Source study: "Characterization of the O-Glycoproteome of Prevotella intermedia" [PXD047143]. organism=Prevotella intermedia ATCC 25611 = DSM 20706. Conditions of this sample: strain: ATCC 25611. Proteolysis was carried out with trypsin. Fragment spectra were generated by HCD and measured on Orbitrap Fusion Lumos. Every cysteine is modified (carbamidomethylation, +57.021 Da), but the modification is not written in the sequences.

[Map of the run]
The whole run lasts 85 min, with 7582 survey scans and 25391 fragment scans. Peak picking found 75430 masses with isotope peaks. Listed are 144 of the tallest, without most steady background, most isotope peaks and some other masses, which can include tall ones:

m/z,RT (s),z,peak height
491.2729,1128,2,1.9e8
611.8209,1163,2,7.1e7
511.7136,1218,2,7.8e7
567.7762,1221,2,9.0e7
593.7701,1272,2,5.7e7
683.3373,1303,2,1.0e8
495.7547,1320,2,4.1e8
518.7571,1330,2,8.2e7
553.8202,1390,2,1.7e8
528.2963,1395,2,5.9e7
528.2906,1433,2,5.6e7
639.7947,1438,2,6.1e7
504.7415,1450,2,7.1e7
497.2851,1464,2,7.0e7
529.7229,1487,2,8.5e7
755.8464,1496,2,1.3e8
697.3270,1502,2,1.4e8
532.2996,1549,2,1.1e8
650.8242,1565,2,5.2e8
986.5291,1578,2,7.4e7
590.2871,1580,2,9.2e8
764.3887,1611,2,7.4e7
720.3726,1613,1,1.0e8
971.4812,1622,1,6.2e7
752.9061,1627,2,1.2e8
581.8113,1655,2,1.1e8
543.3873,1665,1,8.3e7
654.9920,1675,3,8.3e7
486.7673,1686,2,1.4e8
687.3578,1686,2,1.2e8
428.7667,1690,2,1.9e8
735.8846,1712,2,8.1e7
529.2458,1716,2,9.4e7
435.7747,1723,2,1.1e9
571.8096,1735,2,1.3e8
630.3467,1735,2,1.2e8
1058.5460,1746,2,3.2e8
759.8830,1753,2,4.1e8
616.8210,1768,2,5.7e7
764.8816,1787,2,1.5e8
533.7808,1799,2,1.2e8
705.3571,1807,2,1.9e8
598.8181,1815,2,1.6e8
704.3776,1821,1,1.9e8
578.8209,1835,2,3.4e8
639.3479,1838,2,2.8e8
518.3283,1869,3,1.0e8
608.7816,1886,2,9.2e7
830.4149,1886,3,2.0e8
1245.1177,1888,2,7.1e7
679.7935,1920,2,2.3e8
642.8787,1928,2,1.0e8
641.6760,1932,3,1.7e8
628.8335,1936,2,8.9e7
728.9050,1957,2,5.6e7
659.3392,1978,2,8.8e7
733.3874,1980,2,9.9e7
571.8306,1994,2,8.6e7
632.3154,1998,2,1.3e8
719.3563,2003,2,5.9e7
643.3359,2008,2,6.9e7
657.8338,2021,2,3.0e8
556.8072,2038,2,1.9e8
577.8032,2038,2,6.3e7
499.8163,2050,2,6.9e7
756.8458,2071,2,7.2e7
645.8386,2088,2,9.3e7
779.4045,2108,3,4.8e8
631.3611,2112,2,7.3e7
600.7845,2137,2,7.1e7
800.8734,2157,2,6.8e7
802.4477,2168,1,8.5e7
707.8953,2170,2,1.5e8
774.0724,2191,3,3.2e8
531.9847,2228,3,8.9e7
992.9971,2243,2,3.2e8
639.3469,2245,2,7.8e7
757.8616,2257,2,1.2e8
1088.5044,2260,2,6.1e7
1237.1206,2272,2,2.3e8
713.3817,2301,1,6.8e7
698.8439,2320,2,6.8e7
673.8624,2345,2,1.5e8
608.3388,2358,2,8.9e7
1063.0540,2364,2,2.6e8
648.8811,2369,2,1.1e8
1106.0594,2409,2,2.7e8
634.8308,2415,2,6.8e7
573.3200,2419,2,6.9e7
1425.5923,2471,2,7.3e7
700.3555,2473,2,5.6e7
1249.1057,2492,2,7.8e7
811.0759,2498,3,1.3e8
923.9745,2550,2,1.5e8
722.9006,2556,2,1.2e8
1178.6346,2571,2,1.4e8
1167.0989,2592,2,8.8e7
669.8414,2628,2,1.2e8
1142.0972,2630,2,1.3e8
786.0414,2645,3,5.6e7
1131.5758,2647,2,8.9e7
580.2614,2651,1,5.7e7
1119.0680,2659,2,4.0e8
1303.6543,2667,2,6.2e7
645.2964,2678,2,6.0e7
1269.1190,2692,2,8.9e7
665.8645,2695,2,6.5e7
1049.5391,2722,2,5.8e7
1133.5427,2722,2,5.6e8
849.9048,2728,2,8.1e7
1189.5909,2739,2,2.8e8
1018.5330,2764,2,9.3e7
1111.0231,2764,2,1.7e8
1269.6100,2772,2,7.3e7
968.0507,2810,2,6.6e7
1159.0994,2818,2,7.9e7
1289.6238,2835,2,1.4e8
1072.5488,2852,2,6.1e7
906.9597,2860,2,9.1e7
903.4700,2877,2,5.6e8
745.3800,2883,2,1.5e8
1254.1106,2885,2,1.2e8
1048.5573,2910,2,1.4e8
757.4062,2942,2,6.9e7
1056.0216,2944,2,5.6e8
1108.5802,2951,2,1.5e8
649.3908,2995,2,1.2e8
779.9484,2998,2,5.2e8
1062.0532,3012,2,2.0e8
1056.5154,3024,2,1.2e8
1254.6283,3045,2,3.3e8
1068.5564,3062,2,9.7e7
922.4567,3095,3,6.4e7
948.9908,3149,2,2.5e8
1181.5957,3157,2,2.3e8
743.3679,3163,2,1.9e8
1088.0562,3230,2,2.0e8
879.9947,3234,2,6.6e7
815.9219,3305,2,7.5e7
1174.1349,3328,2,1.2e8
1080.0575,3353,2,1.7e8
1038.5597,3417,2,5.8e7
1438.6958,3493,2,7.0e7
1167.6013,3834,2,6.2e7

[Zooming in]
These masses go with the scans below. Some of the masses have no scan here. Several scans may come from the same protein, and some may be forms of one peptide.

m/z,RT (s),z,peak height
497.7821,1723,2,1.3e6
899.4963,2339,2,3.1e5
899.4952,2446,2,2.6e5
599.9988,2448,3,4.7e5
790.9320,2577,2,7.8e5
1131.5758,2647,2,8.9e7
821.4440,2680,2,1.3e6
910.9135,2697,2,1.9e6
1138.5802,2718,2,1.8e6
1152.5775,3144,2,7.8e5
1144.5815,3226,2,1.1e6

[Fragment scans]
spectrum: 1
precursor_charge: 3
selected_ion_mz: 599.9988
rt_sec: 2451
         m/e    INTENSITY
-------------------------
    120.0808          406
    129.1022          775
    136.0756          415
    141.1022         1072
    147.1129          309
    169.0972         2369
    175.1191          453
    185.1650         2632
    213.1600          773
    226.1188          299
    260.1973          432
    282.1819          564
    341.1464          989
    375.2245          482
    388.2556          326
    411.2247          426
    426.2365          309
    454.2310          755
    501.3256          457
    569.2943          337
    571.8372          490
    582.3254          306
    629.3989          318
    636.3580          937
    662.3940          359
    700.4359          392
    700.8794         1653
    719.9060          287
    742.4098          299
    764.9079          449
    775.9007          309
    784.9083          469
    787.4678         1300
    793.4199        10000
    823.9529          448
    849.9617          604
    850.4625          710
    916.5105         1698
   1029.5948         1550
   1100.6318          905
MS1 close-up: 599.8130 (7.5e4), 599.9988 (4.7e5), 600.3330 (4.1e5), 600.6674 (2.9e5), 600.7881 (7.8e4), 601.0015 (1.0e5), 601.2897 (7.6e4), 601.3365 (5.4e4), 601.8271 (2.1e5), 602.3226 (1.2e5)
Annotation: y1 +R (175.1191), y4 +AVR (501.3256), y11^2+ (571.8372), y12^2+ +E (636.3580), y13^2+ +E (700.8794), y14^2+ +Q (764.9079), y15^2+ +G (793.4199), y16^2+ +I (849.9617), b2 +VI (213.1600), y15-NH3^2+ (784.9083), a2 (185.1650), y16^2+ 13C (850.4625)
Interpretation: VIGQEEAITAVADAVRR (prob. 99%)

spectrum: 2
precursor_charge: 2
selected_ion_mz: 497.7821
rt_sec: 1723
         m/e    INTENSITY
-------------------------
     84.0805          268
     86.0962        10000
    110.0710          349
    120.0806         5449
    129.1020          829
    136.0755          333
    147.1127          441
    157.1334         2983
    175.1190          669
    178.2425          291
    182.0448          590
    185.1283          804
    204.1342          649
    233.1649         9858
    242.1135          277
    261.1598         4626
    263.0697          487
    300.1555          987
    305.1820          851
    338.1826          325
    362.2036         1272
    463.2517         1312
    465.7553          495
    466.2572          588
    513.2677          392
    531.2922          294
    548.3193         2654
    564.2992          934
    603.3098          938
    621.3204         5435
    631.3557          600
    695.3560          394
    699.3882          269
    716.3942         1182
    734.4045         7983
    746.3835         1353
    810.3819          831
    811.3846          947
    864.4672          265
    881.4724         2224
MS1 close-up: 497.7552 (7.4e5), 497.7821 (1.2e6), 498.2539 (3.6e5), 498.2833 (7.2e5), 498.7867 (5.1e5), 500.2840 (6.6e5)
Annotation: y1 +K (147.1127), y2 +G (204.1342), y3 +T (305.1820), y4 +G (362.2036), y5 +T (463.2517), y6 +T (564.2992), y7 +G (621.3204), y8 +L (734.4045), y9 +F (881.4724), b2 +IF (261.1598), y1-H2O (129.1020), y7-H2O (603.3098), y8-H2O (716.3942), a2 (233.1649), imm K-NH3 (84.0805), imm L/I (86.0962), imm F (120.0806)
Interpretation: IFLGTTGTGK (prob. 99%)

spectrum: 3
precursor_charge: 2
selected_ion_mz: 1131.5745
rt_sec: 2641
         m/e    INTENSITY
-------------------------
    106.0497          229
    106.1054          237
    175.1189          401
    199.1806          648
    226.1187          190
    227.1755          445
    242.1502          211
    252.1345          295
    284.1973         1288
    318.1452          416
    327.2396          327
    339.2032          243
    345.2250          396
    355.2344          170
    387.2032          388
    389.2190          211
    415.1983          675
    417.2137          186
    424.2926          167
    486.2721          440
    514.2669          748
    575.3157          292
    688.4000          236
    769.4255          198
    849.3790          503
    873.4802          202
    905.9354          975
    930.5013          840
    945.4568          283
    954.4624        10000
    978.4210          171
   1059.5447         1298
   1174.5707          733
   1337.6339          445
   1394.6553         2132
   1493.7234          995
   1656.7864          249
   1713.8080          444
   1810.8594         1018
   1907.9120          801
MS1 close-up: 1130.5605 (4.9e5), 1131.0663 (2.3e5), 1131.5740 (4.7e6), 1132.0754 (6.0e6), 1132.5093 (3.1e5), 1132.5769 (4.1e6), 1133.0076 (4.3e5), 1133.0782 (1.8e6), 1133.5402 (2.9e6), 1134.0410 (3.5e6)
Annotation: y1 +R (175.1189), y3 +AV (345.2250), y5 +TE (575.3157), y6 +L (688.4000), y8 +GQ (873.4802), y9 +G (930.5013), y10 +E (1059.5447), y11 +D (1174.5707), y12 +Y (1337.6339), y13 +G (1394.6553), y14 +V (1493.7234), y15 +Y (1656.7864), y16 +G (1713.8080), y17 +P (1810.8594), y17^2+ (905.9354), y18 +P (1907.9120), y18^2+ (954.4624), b2 +LI (227.1755), b3 +G (284.1973), b4 +A (355.2344), b8 (769.4255), y18-H2O^2+ (945.4568), a2 (199.1806), a4 (327.2396), int(GAP) (226.1187), int(QL) (242.1502), int(PPG) (252.1345), int(PGY) (318.1452), int(IGAP) (339.2032), int(PPGY) (415.1983), int(PGYV) (417.2137), int(PPGYV) (514.2669)
Interpretation: LIGAPPGYVGYDEGGQLTEAVR (prob. 99%)

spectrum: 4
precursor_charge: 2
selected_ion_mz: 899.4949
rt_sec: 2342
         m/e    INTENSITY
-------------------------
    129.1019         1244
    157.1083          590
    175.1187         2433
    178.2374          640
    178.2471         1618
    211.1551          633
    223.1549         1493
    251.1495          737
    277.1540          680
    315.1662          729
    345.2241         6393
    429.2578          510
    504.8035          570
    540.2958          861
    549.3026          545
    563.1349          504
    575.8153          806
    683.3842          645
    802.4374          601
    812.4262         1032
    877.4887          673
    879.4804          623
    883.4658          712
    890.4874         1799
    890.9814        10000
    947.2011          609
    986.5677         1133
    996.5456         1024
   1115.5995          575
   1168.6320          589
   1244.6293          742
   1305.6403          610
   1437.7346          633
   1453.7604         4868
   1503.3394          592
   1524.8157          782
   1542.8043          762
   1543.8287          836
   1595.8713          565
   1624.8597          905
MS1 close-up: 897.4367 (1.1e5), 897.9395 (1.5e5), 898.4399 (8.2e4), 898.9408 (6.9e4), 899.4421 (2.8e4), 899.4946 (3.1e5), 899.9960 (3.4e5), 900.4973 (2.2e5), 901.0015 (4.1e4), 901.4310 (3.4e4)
Annotation: y1 +R (175.1187), y3 +AV (345.2241), y8 (802.4374), y10 +AI (986.5677), y11 +E (1115.5995), y12 +E (1244.6293), y15 +IGQ (1542.8043), b6 (683.3842), b7 +E (812.4262), b8 +A (883.4658), b9 +I (996.5456), b10^2+ +T (549.3026), b11 +A (1168.6320), b14 +VAD (1453.7604), b15 +A (1524.8157), y1-H2O (157.1083), y16-NH3 (1624.8597), b10-H2O^2+ (540.2958), b11-H2O^2+ (575.8153), parent-H2O^2+ (890.4874), parent-NH3^2+ (890.9814)
Interpretation: RVIGQEEAITAVADAVR (prob. 99%)

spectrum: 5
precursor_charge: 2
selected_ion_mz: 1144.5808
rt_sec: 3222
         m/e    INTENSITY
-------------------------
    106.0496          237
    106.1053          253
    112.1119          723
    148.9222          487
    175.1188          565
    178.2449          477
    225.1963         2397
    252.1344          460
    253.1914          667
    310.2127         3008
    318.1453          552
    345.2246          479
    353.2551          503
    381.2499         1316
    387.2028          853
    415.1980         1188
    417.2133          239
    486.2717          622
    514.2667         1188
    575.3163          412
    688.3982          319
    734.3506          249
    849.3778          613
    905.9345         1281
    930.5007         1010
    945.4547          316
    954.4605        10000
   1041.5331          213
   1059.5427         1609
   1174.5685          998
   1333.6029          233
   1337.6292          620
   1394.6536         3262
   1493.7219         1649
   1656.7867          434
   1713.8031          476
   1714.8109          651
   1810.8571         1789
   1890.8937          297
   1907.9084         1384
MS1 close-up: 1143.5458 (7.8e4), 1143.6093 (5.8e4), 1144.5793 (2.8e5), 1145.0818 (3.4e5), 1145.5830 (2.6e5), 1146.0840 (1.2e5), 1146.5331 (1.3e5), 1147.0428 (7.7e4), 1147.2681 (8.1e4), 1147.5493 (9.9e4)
Compared with scan 3, the neutral mass is about 26.01 Da heavier. Recurring here: that scan's y13, y14, y15, y16, y17, y17^2+, y18 and y18^2+. Moved by the same mass: that scan's b2 to 253.1914, b3 to 310.2127, b4 to 381.2499.
Annotation: y1 +R (175.1188), y3 +AV (345.2246), y5 +TE (575.3163), y6 +L (688.3982), y9 +GGQ (930.5007), y10 +E (1059.5427), y11 +D (1174.5685), y12 +Y (1337.6292), y13 +G (1394.6536), y14 +V (1493.7219), y15 +Y (1656.7867), y16 +G (1713.8031), y17 +P (1810.8571), y17^2+ (905.9345), y18 +P (1907.9084), y18^2+ (954.4605), b2 +(+26.02)-LI (253.1914), b3 +G (310.2127), b4 +A (381.2499), y10-H2O (1041.5331), y18-NH3 (1890.8937), y18-H2O^2+ (945.4547), a1 (112.1119), a2 (225.1963), a4 (353.2551), int(PPG) (252.1344), int(PGY) (318.1453), int(PPGY) (415.1980), int(PGYV) (417.2133), int(PPGYV) (514.2667), y16 13C (1714.8109)
Interpretation: (+26.02)-LIGAPPGYVGYDEGGQLTEAVR (prob. 85%); alternatively something unlisted (prob. 15%)

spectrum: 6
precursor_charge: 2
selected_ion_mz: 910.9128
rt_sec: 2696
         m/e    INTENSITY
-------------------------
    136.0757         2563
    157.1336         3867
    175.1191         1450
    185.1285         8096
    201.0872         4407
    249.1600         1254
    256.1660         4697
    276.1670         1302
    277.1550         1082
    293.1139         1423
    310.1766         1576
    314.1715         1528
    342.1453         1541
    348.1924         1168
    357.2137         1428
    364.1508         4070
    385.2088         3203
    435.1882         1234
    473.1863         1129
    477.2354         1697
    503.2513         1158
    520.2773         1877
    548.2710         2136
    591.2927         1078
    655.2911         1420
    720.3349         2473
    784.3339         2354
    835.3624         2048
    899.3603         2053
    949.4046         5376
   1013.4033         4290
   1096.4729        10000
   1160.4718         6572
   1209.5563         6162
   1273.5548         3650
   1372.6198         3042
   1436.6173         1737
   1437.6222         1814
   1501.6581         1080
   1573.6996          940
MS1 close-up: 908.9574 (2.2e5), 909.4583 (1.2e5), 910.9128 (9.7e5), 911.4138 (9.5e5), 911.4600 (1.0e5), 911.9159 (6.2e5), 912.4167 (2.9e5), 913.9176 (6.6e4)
Annotation: y1 +R (175.1191), y2 +T (276.1670), y5 +TM(+15.99)M (655.2911), y6 +E (784.3339), y7 +D (899.3603), y8 +N (1013.4033), y9 +F (1160.4718), y10 +L (1273.5548), y11 +Y (1436.6173), b2 +AL (185.1285), b3 +A (256.1660), b4 +E (385.2088), b5 +Y (548.2710), y5-CH4SO (591.2927), y6-CH4SO (720.3349), y7-CH4SO (835.3624), y8-CH4SO (949.4046), y9-CH4SO (1096.4729), y10-CH4SO (1209.5563), y11-CH4SO (1372.6198), y12-CH4SO (1501.6581), a2 (157.1336), a4 (357.2137), a5 (520.2773), int(AE) (201.0872), int(YL-CO) (249.1600), int(YL) (277.1550), int(EY) (293.1139), int(LAE) (314.1715), int(AEY) (364.1508), int(LAEY) (477.2354), imm Y (136.0757), y11 13C (1437.6222)
Interpretation: ALAEYLFNDETM(+15.99)MTR (prob. 50%); alternatively ALAEYLFNDETMM(+15.99)TR (prob. 50%)
Too few site-determining ions to place the modification firmly.

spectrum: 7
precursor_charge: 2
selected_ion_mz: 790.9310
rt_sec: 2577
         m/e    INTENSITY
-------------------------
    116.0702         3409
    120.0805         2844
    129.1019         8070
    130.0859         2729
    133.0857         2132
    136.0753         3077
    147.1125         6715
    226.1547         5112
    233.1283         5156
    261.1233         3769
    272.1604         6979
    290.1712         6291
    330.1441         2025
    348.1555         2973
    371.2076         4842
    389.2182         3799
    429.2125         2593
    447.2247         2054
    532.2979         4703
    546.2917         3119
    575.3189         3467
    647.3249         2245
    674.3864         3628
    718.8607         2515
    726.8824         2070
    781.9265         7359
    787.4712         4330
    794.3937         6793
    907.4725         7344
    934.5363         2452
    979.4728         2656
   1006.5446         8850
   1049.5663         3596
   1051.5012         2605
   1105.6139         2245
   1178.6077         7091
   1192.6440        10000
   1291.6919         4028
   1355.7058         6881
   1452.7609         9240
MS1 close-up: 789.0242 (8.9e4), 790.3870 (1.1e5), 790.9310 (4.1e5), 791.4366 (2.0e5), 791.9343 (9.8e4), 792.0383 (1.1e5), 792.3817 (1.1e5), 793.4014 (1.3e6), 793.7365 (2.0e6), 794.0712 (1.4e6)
Annotation: y1 +K (147.1125), y2 +E(+14.02) (290.1712), y4 +EI (532.2979), y5 +D (647.3249), y6 +F (794.3937), y7 +L (907.4725), y8 +V (1006.5446), y9 +V (1105.6139), y10 +S (1192.6440), y11 +Y (1355.7058), y12 +P (1452.7609), y12^2+ (726.8824), b2 +KP (226.1547), b3 +Y (389.2182), b5 +SV (575.3189), b6 +V (674.3864), b7 +L (787.4712), b8 +F (934.5363), b9 +D (1049.5663), b10 +E (1178.6077), b11 +I (1291.6919), y1-H2O (129.1019), y1-NH3 (130.0859), y2-H2O (272.1604), b3-H2O (371.2076), parent-H2O^2+ (781.9265), int(PY-CO) (233.1283), int(PY) (261.1233), int(PYS-H2O) (330.1441), int(PYS) (348.1555), int(PYSV) (447.2247), int(PYSVV) (546.2917), imm F (120.0805), imm Y (136.0753)
Interpretation: KPYSVVLFDEIE(+14.02)K (prob. 90%)

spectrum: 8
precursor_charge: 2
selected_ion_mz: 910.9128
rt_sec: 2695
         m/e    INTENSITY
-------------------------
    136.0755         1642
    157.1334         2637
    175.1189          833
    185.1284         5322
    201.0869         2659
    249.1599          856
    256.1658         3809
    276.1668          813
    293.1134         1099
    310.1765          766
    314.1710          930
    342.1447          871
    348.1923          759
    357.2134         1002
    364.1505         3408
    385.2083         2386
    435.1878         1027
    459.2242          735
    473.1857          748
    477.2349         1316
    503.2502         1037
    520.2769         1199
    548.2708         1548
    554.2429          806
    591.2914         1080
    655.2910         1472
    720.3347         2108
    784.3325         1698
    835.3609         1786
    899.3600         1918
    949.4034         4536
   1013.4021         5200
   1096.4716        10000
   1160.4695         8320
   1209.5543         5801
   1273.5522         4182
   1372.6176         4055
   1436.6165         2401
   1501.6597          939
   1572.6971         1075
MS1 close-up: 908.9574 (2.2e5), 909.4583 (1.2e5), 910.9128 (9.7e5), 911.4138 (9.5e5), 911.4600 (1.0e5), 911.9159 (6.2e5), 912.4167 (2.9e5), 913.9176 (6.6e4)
Annotation: y1 +R (175.1189), y2 +T (276.1668), y4 +MM(+15.99) (554.2429), y5 +T (655.2910), y6 +E (784.3325), y7 +D (899.3600), y8 +N (1013.4021), y9 +F (1160.4695), y10 +L (1273.5522), y11 +Y (1436.6165), b2 +AL (185.1284), b3 +A (256.1658), b4 +E (385.2083), b5 +Y (548.2708), y5-CH4SO (591.2914), y6-CH4SO (720.3347), y7-CH4SO (835.3609), y8-CH4SO (949.4034), y9-CH4SO (1096.4716), y10-CH4SO (1209.5543), y11-CH4SO (1372.6176), y12-CH4SO (1501.6597), y13-CH4SO (1572.6971), a2 (157.1334), a4 (357.2134), a5 (520.2769), int(AE) (201.0869), int(EY) (293.1134), int(LAE) (314.1710), int(AEY) (364.1505), int(LAEY) (477.2349), imm Y (136.0755)
Interpretation: ALAEYLFNDETMM(+15.99)TR (prob. 60%); alternatively ALAEYLFNDETM(+15.99)MTR (prob. 40%)
Too few site-determining ions to place the modification firmly.

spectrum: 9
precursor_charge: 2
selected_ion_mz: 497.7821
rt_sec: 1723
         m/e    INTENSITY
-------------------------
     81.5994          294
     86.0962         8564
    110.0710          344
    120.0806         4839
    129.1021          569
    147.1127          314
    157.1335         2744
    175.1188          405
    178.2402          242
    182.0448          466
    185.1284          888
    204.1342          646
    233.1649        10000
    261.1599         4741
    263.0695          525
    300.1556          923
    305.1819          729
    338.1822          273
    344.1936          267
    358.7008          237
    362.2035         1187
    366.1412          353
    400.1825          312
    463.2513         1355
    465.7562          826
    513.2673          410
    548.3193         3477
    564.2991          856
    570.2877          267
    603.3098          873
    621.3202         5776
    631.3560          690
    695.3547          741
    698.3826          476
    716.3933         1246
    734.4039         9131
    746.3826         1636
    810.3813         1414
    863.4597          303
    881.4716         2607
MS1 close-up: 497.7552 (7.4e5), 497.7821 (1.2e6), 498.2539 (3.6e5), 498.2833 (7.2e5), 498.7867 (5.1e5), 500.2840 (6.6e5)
Same precursor as scan 2 and at about the same time. Recurring here: scan 2's y2, y3, y4, y5, y6, y7, y8 and y9.
Annotation: y1 +K (147.1127), y2 +G (204.1342), y3 +T (305.1819), y4 +G (362.2035), y5 +T (463.2513), y6 +T (564.2991), y7 +G (621.3202), y8 +L (734.4039), y9 +F (881.4716), b2 +IF (261.1599), y1-H2O (129.1021), y4-H2O (344.1936), y7-H2O (603.3098), y8-H2O (716.3933), y8-H2O^2+ (358.7008), y9-H2O (863.4597), a2 (233.1649), imm L/I (86.0962), imm F (120.0806)
Interpretation: IFLGTTGTGK (prob. 99%)

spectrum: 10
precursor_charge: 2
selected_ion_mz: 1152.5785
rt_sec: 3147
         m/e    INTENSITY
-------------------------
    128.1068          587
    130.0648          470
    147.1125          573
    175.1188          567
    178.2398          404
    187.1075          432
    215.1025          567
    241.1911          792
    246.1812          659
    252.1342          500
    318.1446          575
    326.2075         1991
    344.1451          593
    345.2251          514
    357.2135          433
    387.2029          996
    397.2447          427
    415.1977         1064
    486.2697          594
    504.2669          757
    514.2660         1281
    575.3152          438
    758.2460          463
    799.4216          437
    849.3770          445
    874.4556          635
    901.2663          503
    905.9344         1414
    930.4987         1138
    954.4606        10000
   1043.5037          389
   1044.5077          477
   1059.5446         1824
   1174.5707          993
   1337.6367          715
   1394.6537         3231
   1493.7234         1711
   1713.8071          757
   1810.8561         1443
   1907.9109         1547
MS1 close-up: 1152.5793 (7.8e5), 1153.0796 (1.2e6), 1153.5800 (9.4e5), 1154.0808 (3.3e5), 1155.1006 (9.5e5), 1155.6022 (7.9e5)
Relative to scan 3, the neutral mass is about 42.01 Da heavier. Recurring here: that scan's y12, y13, y14, y16, y17, y17^2+, y18 and y18^2+. Moved by the same mass: scan 3's b3 to 326.2075, b4 to 397.2447.
Annotation: y1 +R (175.1188), y3 +AV (345.2251), y5 +TE (575.3152), y9 (930.4987), y10 +E (1059.5446), y11 +D (1174.5707), y12 +Y (1337.6367), y13 +G (1394.6537), y14 +V (1493.7234), y16 +GY (1713.8071), y17 +P (1810.8561), y17^2+ (905.9344), y18 +P (1907.9109), y18^2+ (954.4606), b3 +(+42.01)-LIG (326.2075), b4 +A (397.2447), a1 (128.1068), a2 (241.1911), int(PPG) (252.1342), int(PGY) (318.1446), int(PPGY) (415.1977), int(PPGYV) (514.2660)
Interpretation: (+42.01)-LIGAPPGYVGYDEGGQLTEAVR (prob. 80%); alternatively something unlisted (prob. 20%)

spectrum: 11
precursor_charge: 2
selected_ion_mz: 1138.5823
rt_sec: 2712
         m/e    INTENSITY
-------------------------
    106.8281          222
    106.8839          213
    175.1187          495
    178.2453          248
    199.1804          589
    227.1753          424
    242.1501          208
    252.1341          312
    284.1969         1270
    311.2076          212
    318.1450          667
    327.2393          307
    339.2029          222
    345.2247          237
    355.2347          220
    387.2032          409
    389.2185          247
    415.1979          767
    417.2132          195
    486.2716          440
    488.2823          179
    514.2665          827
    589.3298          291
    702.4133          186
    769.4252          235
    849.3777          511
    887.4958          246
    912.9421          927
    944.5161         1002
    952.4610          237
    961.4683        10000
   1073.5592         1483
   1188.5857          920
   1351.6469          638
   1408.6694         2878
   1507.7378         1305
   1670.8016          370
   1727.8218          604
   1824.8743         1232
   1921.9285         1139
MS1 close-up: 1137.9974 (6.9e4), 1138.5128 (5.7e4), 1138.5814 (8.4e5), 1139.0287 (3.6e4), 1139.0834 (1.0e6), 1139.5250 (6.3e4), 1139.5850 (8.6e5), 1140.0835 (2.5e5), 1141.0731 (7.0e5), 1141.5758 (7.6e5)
Relative to scan 3, the neutral mass is about 14.02 Da heavier. Recurring here: scan 3's b2, b3, b4, b8, y1 and y3. Shifted by that mass: that scan's y5 to 589.3298, y6 to 702.4133, y8 to 887.4958, y9 to 944.5161, y10 to 1073.5592.
Annotation: y1 +R (175.1187), y3 +AV (345.2247), y4 +E(+14.02) (488.2823), y5 +T (589.3298), y6 +L (702.4133), y8 +GQ (887.4958), y9 +G (944.5161), y10 +E (1073.5592), y11 +D (1188.5857), y12 +Y (1351.6469), y13 +G (1408.6694), y14 +V (1507.7378), y15 +Y (1670.8016), y16 +G (1727.8218), y17 +P (1824.8743), y17^2+ (912.9421), y18 +P (1921.9285), y18^2+ (961.4683), b2 +LI (227.1753), b3 +G (284.1969), b4 +A (355.2347), b8 (769.4252), y18-H2O^2+ (952.4610), a2 (199.1804), a4 (327.2393), int(QL) (242.1501), int(PPG) (252.1341), int(PGY) (318.1450), int(IGAP) (339.2029), int(PPGY) (415.1979), int(PGYV) (417.2132), int(PPGYV) (514.2665)
Interpretation: LIGAPPGYVGYDEGGQLTE(+14.02)AVR (prob. 90%)

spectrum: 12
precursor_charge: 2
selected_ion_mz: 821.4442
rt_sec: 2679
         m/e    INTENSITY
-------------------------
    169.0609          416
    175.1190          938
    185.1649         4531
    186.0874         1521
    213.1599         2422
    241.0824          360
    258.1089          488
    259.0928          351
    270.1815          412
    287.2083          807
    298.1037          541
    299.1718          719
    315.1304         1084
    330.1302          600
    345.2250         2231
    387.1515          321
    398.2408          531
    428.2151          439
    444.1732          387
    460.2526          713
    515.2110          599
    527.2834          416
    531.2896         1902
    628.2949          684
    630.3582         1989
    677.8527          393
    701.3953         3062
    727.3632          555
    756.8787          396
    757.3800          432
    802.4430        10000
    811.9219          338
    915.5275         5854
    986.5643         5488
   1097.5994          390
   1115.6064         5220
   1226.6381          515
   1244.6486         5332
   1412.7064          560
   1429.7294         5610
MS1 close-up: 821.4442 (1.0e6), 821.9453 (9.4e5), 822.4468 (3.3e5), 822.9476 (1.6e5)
Against scan 1, this peptide measures about 156.10 Da lighter. Recurring here: scan 1's b2 and y1. Moved by the same mass: scan 1's y4 to 345.2250 (y3 here).
Annotation: y1 +R (175.1190), y3 +AV (345.2250), y4 +D (460.2526), y5 +A (531.2896), y6 +V (630.3582), y7 +A (701.3953), y8 +T (802.4430), y9 +I (915.5275), y10 +A (986.5643), y11 +E (1115.6064), y12 +E (1244.6486), y14 +GQ (1429.7294), b2 +VI (213.1599), b3 +G (270.1815), b4 +Q (398.2408), b5 +E (527.2834), b7 +EA (727.3632), y11-H2O (1097.5994), y12-H2O (1226.6381), y13-H2O^2+ (677.8527), y14-NH3 (1412.7064), a2 (185.1649), int(GQ) (186.0874), int(EE-H2O) (241.0824), int(QE) (258.1089), int(EE) (259.0928), int(IGQ) (299.1718), int(GQE) (315.1304), int(EEA) (330.1302), int(QEE) (387.1515), int(IGQE) (428.2151), int(GQEE) (444.1732)
Interpretation: VIGQEEAITAVADAVR (prob. 99%)

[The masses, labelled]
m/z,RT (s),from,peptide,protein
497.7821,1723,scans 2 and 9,IFLGTTGTGK,clpB
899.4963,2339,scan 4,RVIGQEEAITAVADAVR,clpB
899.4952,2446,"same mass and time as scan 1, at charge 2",VIGQEEAITAVADAVRR,clpB
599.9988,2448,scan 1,VIGQEEAITAVADAVRR,clpB
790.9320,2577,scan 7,KPYSVVLFDEIE(+14.02)K,clpB
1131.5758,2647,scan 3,LIGAPPGYVGYDEGGQLTEAVR,clpB
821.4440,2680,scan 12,VIGQEEAITAVADAVR,clpB
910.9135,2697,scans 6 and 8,ALAEYLFNDETMM(+15.99)TR (site uncertain),clpB
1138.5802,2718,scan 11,LIGAPPGYVGYDEGGQLTE(+14.02)AVR,clpB
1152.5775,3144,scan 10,(+42.01)-LIGAPPGYVGYDEGGQLTEAVR (uncertain),"clpB, if the peptide is right"
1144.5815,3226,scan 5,(+26.02)-LIGAPPGYVGYDEGGQLTEAVR,clpB

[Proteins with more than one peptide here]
- Scans 1, 2, 3, 4, 5, 6, 7, 8, 9, 11 and 12: 7 peptides of Chaperone protein ClpB (clpB, A0AAJ3VBV2). These scans cover residues 567-584, 600-609, 615-629, 644-665 and 667-679 of its 862 residues. Scan 10 may belong here too.